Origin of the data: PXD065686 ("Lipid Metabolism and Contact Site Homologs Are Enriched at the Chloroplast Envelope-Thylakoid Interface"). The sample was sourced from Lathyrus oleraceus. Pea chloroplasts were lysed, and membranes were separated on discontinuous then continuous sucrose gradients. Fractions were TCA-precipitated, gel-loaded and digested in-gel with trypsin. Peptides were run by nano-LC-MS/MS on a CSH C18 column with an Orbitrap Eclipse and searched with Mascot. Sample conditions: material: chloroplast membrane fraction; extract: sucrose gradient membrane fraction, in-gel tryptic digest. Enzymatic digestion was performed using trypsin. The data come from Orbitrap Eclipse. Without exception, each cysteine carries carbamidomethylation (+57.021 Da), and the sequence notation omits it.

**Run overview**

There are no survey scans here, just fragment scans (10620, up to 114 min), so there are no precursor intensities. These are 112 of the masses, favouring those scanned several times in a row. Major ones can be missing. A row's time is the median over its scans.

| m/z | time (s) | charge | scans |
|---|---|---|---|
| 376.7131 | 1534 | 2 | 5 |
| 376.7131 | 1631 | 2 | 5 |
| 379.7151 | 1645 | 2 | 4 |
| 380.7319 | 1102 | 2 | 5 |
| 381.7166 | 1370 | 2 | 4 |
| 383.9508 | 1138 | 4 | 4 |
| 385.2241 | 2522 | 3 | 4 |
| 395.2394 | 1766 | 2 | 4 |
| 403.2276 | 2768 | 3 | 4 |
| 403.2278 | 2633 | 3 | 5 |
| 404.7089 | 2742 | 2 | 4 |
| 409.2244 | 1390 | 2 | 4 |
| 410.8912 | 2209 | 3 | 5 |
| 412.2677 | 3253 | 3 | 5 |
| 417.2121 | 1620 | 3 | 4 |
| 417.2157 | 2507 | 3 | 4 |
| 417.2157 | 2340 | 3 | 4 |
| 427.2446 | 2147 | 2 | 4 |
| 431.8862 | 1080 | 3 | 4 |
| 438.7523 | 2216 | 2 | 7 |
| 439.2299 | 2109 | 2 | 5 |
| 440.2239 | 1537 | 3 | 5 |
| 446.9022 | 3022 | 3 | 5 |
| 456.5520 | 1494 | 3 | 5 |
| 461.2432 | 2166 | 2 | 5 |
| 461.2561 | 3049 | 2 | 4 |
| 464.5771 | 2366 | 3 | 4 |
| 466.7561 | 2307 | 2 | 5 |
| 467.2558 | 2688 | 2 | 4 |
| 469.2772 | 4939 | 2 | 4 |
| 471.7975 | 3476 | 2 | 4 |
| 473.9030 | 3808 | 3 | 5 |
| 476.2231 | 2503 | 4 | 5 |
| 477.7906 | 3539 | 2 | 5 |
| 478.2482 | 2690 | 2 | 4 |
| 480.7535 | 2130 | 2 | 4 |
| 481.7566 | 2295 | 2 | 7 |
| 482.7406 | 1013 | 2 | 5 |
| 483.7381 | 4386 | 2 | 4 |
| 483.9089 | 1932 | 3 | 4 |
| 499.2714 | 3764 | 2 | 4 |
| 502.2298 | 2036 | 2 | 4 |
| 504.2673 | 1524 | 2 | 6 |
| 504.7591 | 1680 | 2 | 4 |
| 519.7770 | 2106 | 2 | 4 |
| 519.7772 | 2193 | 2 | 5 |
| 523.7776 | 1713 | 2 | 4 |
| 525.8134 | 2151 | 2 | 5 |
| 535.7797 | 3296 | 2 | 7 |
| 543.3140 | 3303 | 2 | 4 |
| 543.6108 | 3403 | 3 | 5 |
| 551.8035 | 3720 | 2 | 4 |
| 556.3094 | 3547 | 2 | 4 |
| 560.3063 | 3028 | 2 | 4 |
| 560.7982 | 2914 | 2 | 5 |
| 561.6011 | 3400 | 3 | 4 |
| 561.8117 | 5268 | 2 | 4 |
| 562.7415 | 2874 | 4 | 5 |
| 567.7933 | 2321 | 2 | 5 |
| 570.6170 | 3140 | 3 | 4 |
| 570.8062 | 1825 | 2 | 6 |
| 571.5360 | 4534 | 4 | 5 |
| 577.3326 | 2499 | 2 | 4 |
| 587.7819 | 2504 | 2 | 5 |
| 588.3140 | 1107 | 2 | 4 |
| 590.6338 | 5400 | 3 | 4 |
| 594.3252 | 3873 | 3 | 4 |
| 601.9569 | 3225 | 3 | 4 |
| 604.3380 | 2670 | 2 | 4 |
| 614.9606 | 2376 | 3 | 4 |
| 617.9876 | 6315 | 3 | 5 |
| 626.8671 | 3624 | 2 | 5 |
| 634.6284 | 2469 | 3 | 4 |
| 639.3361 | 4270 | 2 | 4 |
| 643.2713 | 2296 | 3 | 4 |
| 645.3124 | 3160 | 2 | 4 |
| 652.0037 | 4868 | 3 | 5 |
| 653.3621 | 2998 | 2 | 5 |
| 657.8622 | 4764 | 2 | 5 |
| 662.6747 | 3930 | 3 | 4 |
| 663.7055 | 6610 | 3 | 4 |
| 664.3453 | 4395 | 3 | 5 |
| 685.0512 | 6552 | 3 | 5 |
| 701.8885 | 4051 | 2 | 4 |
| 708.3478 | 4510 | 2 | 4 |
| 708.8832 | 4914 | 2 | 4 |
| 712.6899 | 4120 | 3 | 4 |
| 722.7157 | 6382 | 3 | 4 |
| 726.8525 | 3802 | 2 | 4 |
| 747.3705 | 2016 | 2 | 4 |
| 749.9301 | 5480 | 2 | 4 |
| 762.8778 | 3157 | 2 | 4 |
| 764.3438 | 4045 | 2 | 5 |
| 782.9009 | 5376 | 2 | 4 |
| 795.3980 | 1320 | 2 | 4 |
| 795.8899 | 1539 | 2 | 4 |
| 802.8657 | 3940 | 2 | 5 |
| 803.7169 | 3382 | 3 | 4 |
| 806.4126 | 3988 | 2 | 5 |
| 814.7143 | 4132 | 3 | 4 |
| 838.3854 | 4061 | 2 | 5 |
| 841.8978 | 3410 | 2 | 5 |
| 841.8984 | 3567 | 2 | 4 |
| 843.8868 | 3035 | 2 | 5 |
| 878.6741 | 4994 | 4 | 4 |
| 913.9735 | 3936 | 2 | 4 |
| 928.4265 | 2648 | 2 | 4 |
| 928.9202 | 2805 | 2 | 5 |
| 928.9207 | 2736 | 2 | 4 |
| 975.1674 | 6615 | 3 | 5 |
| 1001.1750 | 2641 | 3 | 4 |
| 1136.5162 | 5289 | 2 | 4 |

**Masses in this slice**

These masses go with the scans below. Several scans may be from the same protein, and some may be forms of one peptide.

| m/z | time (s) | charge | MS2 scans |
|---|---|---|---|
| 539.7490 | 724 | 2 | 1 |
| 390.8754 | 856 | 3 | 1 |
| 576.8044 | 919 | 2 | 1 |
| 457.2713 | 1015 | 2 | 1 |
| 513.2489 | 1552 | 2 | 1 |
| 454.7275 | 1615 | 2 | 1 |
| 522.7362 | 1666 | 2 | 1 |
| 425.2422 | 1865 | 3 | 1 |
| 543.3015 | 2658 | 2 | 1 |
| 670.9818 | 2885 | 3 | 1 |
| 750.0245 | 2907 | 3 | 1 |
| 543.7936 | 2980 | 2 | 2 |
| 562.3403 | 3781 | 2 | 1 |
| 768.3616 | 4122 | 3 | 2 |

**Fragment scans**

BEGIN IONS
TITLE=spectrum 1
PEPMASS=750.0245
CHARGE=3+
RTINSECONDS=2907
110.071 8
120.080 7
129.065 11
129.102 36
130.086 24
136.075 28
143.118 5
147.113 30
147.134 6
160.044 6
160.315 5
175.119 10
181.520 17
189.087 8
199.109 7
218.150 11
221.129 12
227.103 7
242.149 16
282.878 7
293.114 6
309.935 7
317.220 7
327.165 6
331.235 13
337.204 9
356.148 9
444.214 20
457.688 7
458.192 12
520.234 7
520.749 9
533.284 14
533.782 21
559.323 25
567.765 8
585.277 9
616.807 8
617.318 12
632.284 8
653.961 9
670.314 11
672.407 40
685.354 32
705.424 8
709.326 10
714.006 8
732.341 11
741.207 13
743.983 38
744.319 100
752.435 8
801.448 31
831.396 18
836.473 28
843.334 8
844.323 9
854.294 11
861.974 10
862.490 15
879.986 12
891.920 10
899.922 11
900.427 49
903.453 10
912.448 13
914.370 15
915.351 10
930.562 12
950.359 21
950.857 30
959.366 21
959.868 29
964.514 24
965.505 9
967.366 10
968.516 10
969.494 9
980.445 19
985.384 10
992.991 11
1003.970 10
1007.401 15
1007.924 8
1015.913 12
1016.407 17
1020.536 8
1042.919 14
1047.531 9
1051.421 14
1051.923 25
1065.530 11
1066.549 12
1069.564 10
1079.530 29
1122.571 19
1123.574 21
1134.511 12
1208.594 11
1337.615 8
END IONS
Ions assigned: y1 147.113, y3 317.220, y5 559.323, y6 672.407, y7 801.448, y8 964.514, y9 1079.530, y10 1208.594, y11 1337.615, y17²⁺ 1003.970, b2 242.149, b6 685.354, b9²⁺ 520.749, b10²⁺ 585.277, y1-H2O 129.102, y1-NH3 130.086, internal PEE 356.148, internal KEAD 444.214, imm(Y) 136.075
Interpretation: IQKEADPEEEDYELNQAVK (99%)

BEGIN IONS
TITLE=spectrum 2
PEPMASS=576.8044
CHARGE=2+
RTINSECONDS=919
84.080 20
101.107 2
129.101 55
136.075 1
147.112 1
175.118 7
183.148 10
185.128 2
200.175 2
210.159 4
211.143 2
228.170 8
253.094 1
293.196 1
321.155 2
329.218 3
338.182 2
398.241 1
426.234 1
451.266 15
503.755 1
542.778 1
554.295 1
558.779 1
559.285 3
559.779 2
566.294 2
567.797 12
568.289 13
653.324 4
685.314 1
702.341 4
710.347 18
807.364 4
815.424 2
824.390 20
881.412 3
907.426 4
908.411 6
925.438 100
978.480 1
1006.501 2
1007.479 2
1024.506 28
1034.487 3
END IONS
Ions assigned: y1 175.118, y2 338.182, y3 451.266, y4 566.294, y5 653.324, y6 710.347, y7 824.390, y8 925.438, y9 1024.506, b2 228.170, b3 329.218, b7 702.341, b8 815.424, b9 978.480, y2-NH3 321.155, y7-NH3 807.364, y8-H2O 907.426, y8-NH3 908.411, y9-H2O 1006.501, y9-NH3 1007.479, y9-H2O²⁺ 503.755, b2-H2O 210.159, b2-NH3 211.143, b4-NH3 426.234, b7-NH3 685.314, a1 101.107, a2 200.175, prec-H2O²⁺ 567.797, prec-NH3²⁺ 568.289, imm(K-NH3) 84.080, imm(Y) 136.075
Interpretation: KVTNGSDLYR (99%)

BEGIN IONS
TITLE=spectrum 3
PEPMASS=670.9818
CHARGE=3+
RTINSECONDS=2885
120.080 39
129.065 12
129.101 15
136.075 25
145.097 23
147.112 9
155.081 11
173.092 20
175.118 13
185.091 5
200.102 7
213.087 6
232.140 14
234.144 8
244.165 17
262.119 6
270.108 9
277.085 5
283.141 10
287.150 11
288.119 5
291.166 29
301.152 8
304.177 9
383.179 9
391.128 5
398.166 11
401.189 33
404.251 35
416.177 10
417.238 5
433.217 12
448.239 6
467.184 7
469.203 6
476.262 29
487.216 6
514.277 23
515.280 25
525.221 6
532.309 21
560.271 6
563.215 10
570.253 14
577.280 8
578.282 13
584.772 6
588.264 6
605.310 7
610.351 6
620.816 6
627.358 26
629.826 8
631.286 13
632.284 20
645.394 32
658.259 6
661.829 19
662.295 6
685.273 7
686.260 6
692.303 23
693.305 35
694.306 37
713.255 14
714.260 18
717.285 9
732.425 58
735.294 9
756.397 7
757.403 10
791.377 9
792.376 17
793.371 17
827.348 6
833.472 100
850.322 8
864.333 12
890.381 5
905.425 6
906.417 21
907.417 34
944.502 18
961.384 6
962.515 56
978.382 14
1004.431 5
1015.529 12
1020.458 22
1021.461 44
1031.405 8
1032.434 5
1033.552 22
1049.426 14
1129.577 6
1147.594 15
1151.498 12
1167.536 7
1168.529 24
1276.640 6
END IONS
Ions assigned: y1 147.112, y2 234.144, y3 291.166, y4 404.251, y5 532.309, y6 645.394, y7 732.425, y8 833.472, y8²⁺ 417.238, y9 962.515, y10 1033.552, y11 1147.594, y12 1276.640, y17²⁺ 906.417, b2 129.065, b3 200.102, b4 301.152, b5 416.177, b6 487.216, b7 588.264, b8 735.294, b9 864.333, b10 978.382, b11 1049.426, y1-H2O 129.101, y5-NH3 515.280, y9-H2O 944.502, y10-H2O 1015.529, y11-H2O 1129.577, y12-H2O²⁺ 629.826, b4-H2O 283.141, b5-H2O 398.166, b6-H2O 469.203, b7-H2O 570.253, b8-H2O 717.285, b11-H2O 1031.405, a7 560.271, internal AT-CO 145.097, internal AT-H2O 155.081, internal AT 173.092, internal ATD-H2O 270.108, internal M[Oxidation]E 277.085, internal ATD 288.119, internal M[Oxidation]EN 391.128
Interpretation: AGATDATM[Oxidation]ENAETSLQLGSK (99%)

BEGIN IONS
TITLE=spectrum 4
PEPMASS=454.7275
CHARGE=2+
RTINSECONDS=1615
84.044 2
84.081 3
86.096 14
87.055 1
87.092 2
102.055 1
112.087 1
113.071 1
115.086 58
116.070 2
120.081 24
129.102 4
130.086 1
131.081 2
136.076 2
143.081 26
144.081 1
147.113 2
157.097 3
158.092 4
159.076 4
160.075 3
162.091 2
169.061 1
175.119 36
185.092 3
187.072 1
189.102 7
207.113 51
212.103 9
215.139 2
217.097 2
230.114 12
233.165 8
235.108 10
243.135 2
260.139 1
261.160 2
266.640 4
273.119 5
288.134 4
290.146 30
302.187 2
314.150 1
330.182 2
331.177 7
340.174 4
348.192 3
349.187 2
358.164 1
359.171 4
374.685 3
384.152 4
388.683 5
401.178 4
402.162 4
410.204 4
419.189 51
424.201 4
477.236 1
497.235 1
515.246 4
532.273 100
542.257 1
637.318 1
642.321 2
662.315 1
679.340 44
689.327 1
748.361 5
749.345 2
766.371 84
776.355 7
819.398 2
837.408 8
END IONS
Ions assigned: y1 175.119, y2 290.146, y3 419.189, y4 532.273, y4²⁺ 266.640, y5 679.340, y5²⁺ 340.174, y6 766.371, y7 837.408, b2 143.081, b3 230.114, y1-NH3 158.092, y2-NH3 273.119, y3-H2O 401.178, y3-NH3 402.162, y4-NH3 515.246, y5-NH3 662.315, y6-H2O 748.361, y6-NH3 749.345, y6-H2O²⁺ 374.685, y7-H2O 819.398, y7-H2O²⁺ 410.204, b3-H2O 212.103, b4-H2O 359.171, a2 115.086, internal AS-CO 131.081, internal AS 159.076, internal SF-CO 207.113, internal IE-CO 215.139, internal SF-H2O 217.097, internal FI-CO 233.165, internal SF 235.108, internal IE 243.135, internal FI 261.160, internal SFI-H2O 330.182, internal SFI 348.192, internal IED 358.164, internal SFIE 477.236, imm(E-H2O) 84.044, imm(L/I) 86.096, imm(E) 102.055, imm(R-NH3) 112.087, imm(F) 120.081
Interpretation: AASFIEDR (99%)

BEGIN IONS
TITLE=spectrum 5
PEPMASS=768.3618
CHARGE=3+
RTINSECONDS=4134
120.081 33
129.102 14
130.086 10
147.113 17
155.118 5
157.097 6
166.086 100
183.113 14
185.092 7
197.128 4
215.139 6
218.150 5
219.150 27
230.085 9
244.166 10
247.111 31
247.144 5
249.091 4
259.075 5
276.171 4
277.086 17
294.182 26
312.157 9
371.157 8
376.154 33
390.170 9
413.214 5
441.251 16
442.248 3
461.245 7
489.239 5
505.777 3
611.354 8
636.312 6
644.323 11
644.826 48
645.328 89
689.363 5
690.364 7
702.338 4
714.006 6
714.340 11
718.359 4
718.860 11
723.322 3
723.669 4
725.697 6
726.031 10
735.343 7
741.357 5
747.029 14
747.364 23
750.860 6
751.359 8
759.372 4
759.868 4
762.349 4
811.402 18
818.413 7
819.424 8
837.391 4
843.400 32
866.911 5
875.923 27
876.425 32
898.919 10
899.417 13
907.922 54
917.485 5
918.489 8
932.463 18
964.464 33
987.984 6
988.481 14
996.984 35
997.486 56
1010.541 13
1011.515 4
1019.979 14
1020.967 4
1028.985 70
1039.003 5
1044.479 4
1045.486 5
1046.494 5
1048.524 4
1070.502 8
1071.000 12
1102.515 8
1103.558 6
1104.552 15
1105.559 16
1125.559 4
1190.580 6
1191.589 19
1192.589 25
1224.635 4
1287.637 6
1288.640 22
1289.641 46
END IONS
Ions assigned: y1 147.113, y2 294.182, y3 441.251, y5 611.354, y8 1010.541, y8²⁺ 505.777, y9 1125.559, y10 1224.635, y12²⁺ 750.860, y14²⁺ 843.400, y15²⁺ 907.922, y16²⁺ 964.464, y17²⁺ 1028.985, y18²⁺ 1102.515, b2 247.111, b3 376.154, b4 489.239, y1-H2O 129.102, y1-NH3 130.086, y2-H2O 276.171, y12-CH4SO²⁺ 718.860, y14-CH4SO²⁺ 811.402, y15-CH4SO²⁺ 875.923, y15-H2O²⁺ 898.919, y15-NH3²⁺ 899.417, y16-CH4SO²⁺ 932.463, y17-CH4SO²⁺ 996.984, y17-H2O²⁺ 1019.979, y18-CH4SO²⁺ 1070.502, b2-CH4SO 183.113, b3-CH4SO 312.157, a4 461.245, prec-CH4SO³⁺ 747.029, prec-H2O³⁺ 762.349, internal M[Oxidation]EI 390.170, imm(F) 120.081, prec-CH4SO³⁺ 13C 747.364, y12²⁺ 13C 751.359, y15-CH4SO²⁺ 13C 876.425, y17-CH4SO²⁺ 13C 997.486, y18-CH4SO²⁺ 13C 1071.000
Interpretation: VM[Oxidation]EIEGQM[Oxidation]EVDRNEGLFFK (99%)

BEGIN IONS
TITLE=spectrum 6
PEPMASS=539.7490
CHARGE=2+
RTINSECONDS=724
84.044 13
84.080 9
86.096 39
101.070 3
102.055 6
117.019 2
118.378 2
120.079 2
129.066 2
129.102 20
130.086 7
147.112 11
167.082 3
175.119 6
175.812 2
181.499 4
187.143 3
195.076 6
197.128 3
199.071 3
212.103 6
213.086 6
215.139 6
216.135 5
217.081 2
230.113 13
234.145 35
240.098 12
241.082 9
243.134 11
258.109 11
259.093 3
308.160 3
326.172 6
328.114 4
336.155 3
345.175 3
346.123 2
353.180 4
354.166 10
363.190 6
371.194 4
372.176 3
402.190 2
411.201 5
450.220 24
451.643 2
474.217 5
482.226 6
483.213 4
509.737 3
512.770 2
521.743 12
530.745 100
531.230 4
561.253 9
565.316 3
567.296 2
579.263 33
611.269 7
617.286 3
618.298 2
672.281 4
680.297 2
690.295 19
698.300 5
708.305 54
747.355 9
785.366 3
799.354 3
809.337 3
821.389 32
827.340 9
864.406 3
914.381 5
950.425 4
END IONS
Ions assigned: y1 147.112, y2 234.145, y3 363.190, y4 450.220, y5 579.263, y6 708.305, y7 821.389, y7²⁺ 411.201, y8 950.425, b2 258.109, b3 371.194, y1-H2O 129.102, y1-NH3 130.086, y2-H2O 216.135, y3-H2O 345.175, y5-H2O 561.253, y6-H2O 690.295, y7-H2O²⁺ 402.190, b2-H2O 240.098, b2-NH3 241.082, b3-H2O 353.180, b3-NH3 354.166, b4-H2O 482.226, b4-NH3 483.213, b5-H2O 611.269, b6-H2O 698.300, b7-H2O 827.340, b8-H2O 914.381, a1 101.070, a2 230.113, prec-H2O²⁺ 530.745, prec-NH3²⁺ 531.230, internal ES-H2O 199.071, internal EI-CO 215.139, internal ES 217.081, internal EI 243.134, internal EE 259.093, internal EES-H2O 328.114, internal EES 346.123, internal EIE 372.176, imm(E-H2O) 84.044, imm(K-NH3) 84.080, imm(L/I) 86.096, imm(E) 102.055
Interpretation: QEIEESESK (99%)

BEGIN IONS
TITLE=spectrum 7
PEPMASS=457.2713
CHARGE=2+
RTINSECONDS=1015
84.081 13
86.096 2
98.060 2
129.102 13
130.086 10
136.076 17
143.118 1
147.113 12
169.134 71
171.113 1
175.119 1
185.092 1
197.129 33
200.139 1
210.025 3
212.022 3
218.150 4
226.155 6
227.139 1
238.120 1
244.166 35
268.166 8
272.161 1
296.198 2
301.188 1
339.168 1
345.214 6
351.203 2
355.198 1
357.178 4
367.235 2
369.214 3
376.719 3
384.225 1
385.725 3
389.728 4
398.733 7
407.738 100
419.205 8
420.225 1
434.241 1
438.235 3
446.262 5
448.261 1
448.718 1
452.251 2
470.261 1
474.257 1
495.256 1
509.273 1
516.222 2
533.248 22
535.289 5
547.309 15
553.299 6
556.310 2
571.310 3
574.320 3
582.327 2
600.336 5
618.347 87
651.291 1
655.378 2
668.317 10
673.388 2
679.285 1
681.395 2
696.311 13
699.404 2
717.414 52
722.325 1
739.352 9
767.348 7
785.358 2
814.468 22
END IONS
Ions assigned: y1 147.113, y2 244.166, y3 345.214, y4 446.262, y5 547.309, y6 618.347, y7 717.414, y8 814.468, y8²⁺ 407.738, b2 197.129, b3 296.198, b4 367.235, y1-H2O 129.102, y1-NH3 130.086, y2-H2O 226.155, y2-NH3 227.139, y6-H2O 600.336, y7-H2O 699.404, y8-H2O²⁺ 398.733, a2 169.134, internal VA-CO 143.118, internal VA 171.113, internal PVA 268.166, internal VAT 272.161, internal PVAT 369.214, internal PVATT 470.261, internal PVATTT 571.310, imm(K-NH3) 84.081
Interpretation: VPVATTTPK (99%)
Another precursor seems to contribute: RFDNYAK, 2+, precursor 457.23. Ions: y2 218.150, b3 419.205, y4 495.256, b4 533.248, b5 696.311, b6 767.348

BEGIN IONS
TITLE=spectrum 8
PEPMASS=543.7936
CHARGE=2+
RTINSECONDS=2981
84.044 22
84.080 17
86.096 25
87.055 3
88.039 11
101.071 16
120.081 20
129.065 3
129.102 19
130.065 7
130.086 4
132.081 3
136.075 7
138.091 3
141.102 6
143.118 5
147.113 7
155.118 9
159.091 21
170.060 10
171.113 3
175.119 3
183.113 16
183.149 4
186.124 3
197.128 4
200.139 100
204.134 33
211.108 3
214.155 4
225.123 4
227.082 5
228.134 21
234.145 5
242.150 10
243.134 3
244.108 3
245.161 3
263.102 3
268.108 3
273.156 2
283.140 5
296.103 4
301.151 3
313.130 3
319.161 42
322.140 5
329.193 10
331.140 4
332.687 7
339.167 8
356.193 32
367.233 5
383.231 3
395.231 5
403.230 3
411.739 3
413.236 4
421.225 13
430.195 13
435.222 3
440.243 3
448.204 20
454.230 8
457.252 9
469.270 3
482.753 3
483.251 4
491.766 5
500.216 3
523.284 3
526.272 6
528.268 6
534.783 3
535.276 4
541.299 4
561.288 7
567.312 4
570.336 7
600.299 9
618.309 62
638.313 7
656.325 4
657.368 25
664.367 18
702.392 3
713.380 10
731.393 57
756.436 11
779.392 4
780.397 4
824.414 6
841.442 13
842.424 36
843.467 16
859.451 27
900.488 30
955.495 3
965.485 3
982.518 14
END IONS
Ions assigned: y1 147.113, y2 204.134, y3 319.161, y4 448.204, y5 561.288, y6 618.309, y7 731.393, y8 859.451, b2 228.134, b3 356.193, y1-H2O 129.102, y1-NH3 130.086, y2-H2O 186.124, y3-H2O 301.151, y4-H2O 430.195, y6-H2O 600.299, y7-H2O 713.380, y8-H2O 841.442, y8-NH3 842.424, y8-H2O²⁺ 421.225, b2-NH3 211.108, b3-NH3 339.167, a1 87.055, a2 200.139, prec-H2O²⁺ 534.783, prec-NH3²⁺ 535.276, internal LG-CO 143.118, internal LG 171.113, internal LQ-CO 214.155, internal LE-H2O 225.123, internal LQ 242.150, internal LE 243.134, internal LGLE 413.236, imm(E-H2O) 84.044, imm(K-NH3) 84.080, imm(L/I) 86.096, imm(Q) 101.071
Interpretation: NLQLGLEN[Deamidated]GK (99%)

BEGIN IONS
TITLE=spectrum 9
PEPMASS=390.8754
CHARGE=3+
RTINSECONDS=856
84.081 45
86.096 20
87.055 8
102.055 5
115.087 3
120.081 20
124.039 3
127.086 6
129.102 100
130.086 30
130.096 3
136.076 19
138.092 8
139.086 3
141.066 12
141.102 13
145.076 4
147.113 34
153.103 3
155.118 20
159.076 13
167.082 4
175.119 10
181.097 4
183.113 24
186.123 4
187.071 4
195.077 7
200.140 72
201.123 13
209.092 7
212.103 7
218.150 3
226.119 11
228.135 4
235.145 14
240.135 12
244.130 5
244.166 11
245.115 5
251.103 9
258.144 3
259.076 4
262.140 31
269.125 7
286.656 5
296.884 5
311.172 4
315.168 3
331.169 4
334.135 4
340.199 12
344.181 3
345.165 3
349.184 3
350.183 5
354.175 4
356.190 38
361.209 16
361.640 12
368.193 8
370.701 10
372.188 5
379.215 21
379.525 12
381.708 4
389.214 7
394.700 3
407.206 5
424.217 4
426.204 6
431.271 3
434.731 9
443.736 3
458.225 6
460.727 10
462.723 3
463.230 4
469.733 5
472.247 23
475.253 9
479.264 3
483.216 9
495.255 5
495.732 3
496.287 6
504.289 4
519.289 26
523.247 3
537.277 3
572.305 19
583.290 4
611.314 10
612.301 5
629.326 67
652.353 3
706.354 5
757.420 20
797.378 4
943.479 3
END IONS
Ions assigned: y1 147.113, y2 262.140, y3 361.209, y4 475.253, y5 572.305, y5²⁺ 286.656, y6 629.326, y6²⁺ 315.168, y7 757.420, y7²⁺ 379.215, y8²⁺ 443.736, y9 943.479, y9²⁺ 472.247, b2 228.135, y1-H2O 129.102, y1-NH3 130.086, y2-H2O 244.130, y2-NH3 245.115, y3-NH3 344.181, y4-NH3 458.225, y6-H2O 611.314, y6-NH3 612.301, y7-NH3²⁺ 370.701, y8-H2O²⁺ 434.731, a1 87.055, a2 200.140, internal GPN 269.125, internal PNV 311.172, internal GPNV 368.193, internal GEKG 372.188, imm(K-NH3) 84.081, imm(L/I) 86.096, imm(E) 102.055
Interpretation: NLGEKGPNVDK (99%)

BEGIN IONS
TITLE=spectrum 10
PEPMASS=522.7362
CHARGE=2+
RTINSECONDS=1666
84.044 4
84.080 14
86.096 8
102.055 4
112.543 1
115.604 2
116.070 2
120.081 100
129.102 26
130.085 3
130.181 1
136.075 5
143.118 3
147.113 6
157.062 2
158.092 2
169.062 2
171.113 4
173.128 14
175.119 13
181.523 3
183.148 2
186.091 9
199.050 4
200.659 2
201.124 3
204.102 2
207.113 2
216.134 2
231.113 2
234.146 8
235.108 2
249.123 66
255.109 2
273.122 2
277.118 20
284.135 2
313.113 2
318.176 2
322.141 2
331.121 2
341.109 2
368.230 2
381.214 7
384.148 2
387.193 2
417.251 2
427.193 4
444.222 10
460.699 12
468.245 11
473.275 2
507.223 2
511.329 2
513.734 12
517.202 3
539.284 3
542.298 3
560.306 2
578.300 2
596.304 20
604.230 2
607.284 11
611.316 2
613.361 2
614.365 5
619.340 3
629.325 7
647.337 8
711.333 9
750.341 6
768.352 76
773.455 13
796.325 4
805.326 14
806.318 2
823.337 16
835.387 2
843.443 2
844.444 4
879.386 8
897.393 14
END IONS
Ions assigned: y1 147.113, y2 234.146, y3 381.214, y4 468.245, y5 539.284, y6 596.304, y7 711.333, y8 768.352, y9 897.393, b2 277.118, y1-H2O 129.102, y1-NH3 130.085, y2-H2O 216.134, y6-H2O 578.300, y8-H2O 750.341, y9-H2O 879.386, a2 249.123, prec-H2O²⁺ 513.734, internal SF-CO 207.113, internal SF 235.108, internal SFS 322.141, imm(E-H2O) 84.044, imm(K-NH3) 84.080, imm(E) 102.055, imm(F) 120.081
Interpretation: FEGN[Deamidated]GASFSK (99%)

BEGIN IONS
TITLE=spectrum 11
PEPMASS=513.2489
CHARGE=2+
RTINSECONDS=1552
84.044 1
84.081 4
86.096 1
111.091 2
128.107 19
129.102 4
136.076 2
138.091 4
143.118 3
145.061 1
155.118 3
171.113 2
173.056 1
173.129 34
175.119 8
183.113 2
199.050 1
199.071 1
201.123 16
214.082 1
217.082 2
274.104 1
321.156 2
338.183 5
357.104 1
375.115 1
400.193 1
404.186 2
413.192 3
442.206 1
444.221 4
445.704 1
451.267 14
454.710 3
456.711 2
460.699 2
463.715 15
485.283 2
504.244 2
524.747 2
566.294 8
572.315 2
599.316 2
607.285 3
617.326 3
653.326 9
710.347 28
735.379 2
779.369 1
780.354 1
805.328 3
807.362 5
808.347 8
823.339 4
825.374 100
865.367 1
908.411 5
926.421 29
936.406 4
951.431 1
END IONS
Relative to scan 2, this peptide measures about 127.11 Da lighter. Shared peaks include scan 2's y1, y2, y3, y4, y5 and y6.
Ions assigned: y1 175.119, y2 338.183, y3 451.267, y4 566.294, y5 653.326, y6 710.347, y7 825.374, y7²⁺ 413.192, y8 926.421, y8²⁺ 463.715, b2 201.123, y2-NH3 321.156, y7-H2O 807.362, y7-NH3 808.347, y7-H2O²⁺ 404.186, y8-H2O 908.411, y8-H2O²⁺ 454.710, b2-H2O 183.113, a2 173.129, prec-H2O²⁺ 504.244, internal GS 145.061, internal N[Deamidated]G 173.056, internal TN[Deamidated]-H2O 199.071, internal TN[Deamidated] 217.082, internal TN[Deamidated]G 274.104, internal N[Deamidated]GSD 375.115, imm(L/I) 86.096, imm(Y) 136.076
Interpretation: VTN[Deamidated]GSDLYR (99%)

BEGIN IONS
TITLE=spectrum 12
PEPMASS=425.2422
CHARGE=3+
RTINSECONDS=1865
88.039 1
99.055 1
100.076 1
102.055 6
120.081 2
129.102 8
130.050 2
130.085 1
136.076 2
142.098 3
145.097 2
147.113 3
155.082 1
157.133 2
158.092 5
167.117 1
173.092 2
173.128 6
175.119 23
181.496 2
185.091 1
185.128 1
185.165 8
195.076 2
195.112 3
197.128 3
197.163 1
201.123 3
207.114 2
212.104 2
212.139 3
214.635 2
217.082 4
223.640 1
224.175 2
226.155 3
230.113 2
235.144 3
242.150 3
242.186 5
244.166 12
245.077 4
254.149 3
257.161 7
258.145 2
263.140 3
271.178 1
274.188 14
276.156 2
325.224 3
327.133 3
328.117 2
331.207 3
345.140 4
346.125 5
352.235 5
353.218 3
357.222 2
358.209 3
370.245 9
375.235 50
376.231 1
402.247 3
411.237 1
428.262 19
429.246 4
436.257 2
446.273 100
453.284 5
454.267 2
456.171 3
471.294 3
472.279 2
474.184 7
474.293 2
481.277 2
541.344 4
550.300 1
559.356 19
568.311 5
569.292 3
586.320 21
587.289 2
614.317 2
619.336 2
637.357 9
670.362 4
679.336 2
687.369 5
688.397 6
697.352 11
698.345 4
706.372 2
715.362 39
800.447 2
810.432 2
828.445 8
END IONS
Ions assigned: y1 175.119, y2 274.188, y3 375.235, y4 446.273, y4²⁺ 223.640, y5 559.356, y6 688.397, b2 242.186, b3 370.245, b4 471.294, b5 586.320, b6 715.362, b7 828.445, b10²⁺ 550.300, y1-NH3 158.092, y2-NH3 257.161, y3-H2O 357.222, y3-NH3 358.209, y4-H2O 428.262, y4-NH3 429.246, y4-H2O²⁺ 214.635, y5-H2O 541.344, y5-H2O²⁺ 271.178, b2-H2O 224.175, b3-H2O 352.235, b3-NH3 353.218, b4-H2O 453.284, b4-NH3 454.267, b5-H2O 568.311, b5-NH3 569.292, b6-H2O 697.352, b7-H2O 810.432, a6 687.369, a7 800.447, prec²⁺ 637.357, internal AT-CO 145.097, internal AT-H2O 155.082, internal LA-CO 157.133, internal AT 173.092, internal TV-CO 173.128, internal LA 185.128, internal TV 201.123, internal QT-H2O 212.104, internal TD 217.082, internal QT 230.113, internal LQ 242.150, internal DE 245.077, internal TDE-H2O 328.117, internal QTD 345.140, internal TDE 346.125, internal QTDE 474.184, imm(D) 88.039, imm(E) 102.055
Interpretation: KLQTDELATVR (99%)

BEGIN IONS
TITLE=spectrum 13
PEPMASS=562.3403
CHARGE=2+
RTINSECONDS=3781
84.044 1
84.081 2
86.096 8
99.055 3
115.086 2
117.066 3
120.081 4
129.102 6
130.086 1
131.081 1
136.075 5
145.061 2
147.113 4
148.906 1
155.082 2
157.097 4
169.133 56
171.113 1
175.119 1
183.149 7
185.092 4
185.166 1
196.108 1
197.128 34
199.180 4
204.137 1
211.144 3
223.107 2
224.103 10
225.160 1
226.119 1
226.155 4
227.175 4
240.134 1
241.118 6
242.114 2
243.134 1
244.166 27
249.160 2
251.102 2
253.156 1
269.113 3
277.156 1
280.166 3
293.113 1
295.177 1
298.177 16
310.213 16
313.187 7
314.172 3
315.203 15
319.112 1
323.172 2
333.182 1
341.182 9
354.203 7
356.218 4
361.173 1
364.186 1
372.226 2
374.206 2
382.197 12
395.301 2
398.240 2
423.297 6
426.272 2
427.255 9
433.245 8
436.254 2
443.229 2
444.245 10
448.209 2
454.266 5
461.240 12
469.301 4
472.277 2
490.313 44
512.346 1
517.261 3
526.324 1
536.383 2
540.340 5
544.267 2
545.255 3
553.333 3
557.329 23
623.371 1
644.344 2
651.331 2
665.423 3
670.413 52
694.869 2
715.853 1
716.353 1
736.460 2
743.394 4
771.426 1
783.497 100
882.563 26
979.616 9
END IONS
Ions assigned: y1 147.113, y2 244.166, y3 315.203, y4 444.245, y5 557.329, y6 670.413, y7 783.497, y8 882.563, y9 979.616, y9²⁺ 490.313, b2 145.061, b3 242.114, b4 341.182, b5 454.266, y1-H2O 129.102, y1-NH3 130.086, y2-H2O 226.155, y3-NH3 298.177, b3-H2O 224.103, b4-H2O 323.172, b5-H2O 436.254, a2 117.066, a4 313.187, a5 426.272, prec-H2O²⁺ 553.333, internal SP-CO 157.097, internal PV-CO 169.133, internal SP 185.092, internal PV 197.128, internal II-CO 199.180, internal II 227.175, internal IE 243.134, internal PVI 310.213, internal IEA 314.172, internal IIE 356.218, internal PVII 423.297, internal IIEA 427.255, internal IIIE 469.301, internal PVIII 536.383, internal PVIIIE 665.423, imm(E-H2O) 84.044, imm(K-NH3) 84.081, imm(L/I) 86.096
Interpretation: GSPVIIIEAPK (99%)

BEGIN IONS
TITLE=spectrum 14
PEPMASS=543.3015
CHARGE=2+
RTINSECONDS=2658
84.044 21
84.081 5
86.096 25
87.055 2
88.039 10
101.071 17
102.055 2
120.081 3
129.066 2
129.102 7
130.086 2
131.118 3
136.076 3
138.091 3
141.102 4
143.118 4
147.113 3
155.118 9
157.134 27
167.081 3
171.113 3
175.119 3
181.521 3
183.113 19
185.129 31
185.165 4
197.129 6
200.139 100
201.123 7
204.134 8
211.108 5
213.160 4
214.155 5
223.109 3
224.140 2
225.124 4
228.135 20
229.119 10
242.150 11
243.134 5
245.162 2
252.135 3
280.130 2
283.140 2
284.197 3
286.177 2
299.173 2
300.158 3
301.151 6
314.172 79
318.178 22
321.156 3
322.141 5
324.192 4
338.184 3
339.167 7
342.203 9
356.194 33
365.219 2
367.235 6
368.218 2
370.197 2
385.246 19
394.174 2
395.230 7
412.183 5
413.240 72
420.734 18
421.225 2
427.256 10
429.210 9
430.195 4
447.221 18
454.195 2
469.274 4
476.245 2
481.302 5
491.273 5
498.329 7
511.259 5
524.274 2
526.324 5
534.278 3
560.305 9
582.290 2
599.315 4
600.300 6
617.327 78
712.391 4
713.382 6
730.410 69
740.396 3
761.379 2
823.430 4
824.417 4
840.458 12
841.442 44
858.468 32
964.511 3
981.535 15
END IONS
Relative to scan 8, the neutral mass is about 0.98 Da lighter. Shared peaks include that scan's b2, b3, y1 and y2. Moved by the same mass: scan 8's y3 to 318.178, y4 to 447.221, y5 to 560.305, y6 to 617.327, y7 to 730.410.
Ions assigned: y1 147.113, y2 204.134, y3 318.178, y4 447.221, y5 560.305, y6 617.327, y7 730.410, y8 858.468, b2 228.135, b3 356.194, b4 469.274, y1-H2O 129.102, y1-NH3 130.086, y3-NH3 301.151, y4-H2O 429.210, y4-NH3 430.195, y6-H2O 599.315, y6-NH3 600.300, y6-H2O²⁺ 300.158, y7-NH3 713.382, y8-H2O 840.458, y8-NH3 841.442, y8-H2O²⁺ 420.734, y8-NH3²⁺ 421.225, b2-NH3 211.108, b3-H2O 338.184, b3-NH3 339.167, a1 87.055, a2 200.139, internal LG-CO 143.118, internal LG 171.113, internal LQ-CO 214.155, internal LE-H2O 225.124, internal LQ 242.150, internal LE 243.134, internal LGL 284.197, internal QLG 299.173, internal LGLE 413.240, imm(E-H2O) 84.044, imm(K-NH3) 84.081, imm(L/I) 86.096, imm(Q) 101.071, imm(E) 102.055
Interpretation: NLQLGLENGK (99%)

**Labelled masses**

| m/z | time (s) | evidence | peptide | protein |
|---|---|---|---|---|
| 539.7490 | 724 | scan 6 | QEIEESESK | Transmembrane protein (A0A9D4VZ21) |
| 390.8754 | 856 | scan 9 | NLGEKGPNVDK | Transmembrane protein (A0A9D4VZ21) |
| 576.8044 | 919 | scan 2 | KVTNGSDLYR | Protease Do-like 1 (A0A9D5GUQ2) |
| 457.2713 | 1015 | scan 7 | VPVATTTPK | K(+) efflux antiporter 3 (A0A9D4VLY1) |
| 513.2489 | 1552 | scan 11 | VTN[Deamidated]GSDLYR | Protease Do-like 1 (A0A9D5GUQ2) |
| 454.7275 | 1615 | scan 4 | AASFIEDR | K(+) efflux antiporter 3 (A0A9D4VLY1) |
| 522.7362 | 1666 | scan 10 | FEGN[Deamidated]GASFSK | K(+) efflux antiporter 3 (A0A9D4VLY1) |
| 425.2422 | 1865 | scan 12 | KLQTDELATVR | Protease Do-like 1 (A0A9D5GUQ2) |
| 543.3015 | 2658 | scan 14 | NLQLGLENGK | Thylakoid lumenal 17.9 kDa protein, chloroplastic (A0A9D5AB14) |
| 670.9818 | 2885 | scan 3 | AGATDATM[Oxidation]ENAETSLQLGSK | K(+) efflux antiporter 3 (A0A9D4VLY1) |
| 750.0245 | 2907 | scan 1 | IQKEADPEEEDYELNQAVK | K(+) efflux antiporter 3 (A0A9D4VLY1) |
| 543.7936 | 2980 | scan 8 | NLQLGLEN[Deamidated]GK | Thylakoid lumenal 17.9 kDa protein, chloroplastic (A0A9D5AB14) |
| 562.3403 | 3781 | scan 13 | GSPVIIIEAPK | Chlororespiratory reduction 42 (A0A9D5AIH4) |
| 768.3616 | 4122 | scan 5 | VM[Oxidation]EIEGQM[Oxidation]EVDRNEGLFFK | Transmembrane protein (A0A9D4VZ21) |

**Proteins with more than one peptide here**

- Scans 1, 3, 4, 7 and 10: 5 peptides of K(+) efflux antiporter 3 (KIW84_072687, A0A9D4VLY1). These scans cover residues 497-504, 642-661, 718-726 and 743-771 of its 794 residues.
- Scans 2, 11 and 12: 3 peptides of Protease Do-like 1 (KIW84_011471, A0A9D5GUQ2). These scans cover residues 110-120 and 392-401 of its 436 residues.
- Scans 5, 6 and 9: 3 peptides of Transmembrane protein (KIW84_076746, A0A9D4VZ21). These scans cover residues 146-184 of its 268 residues.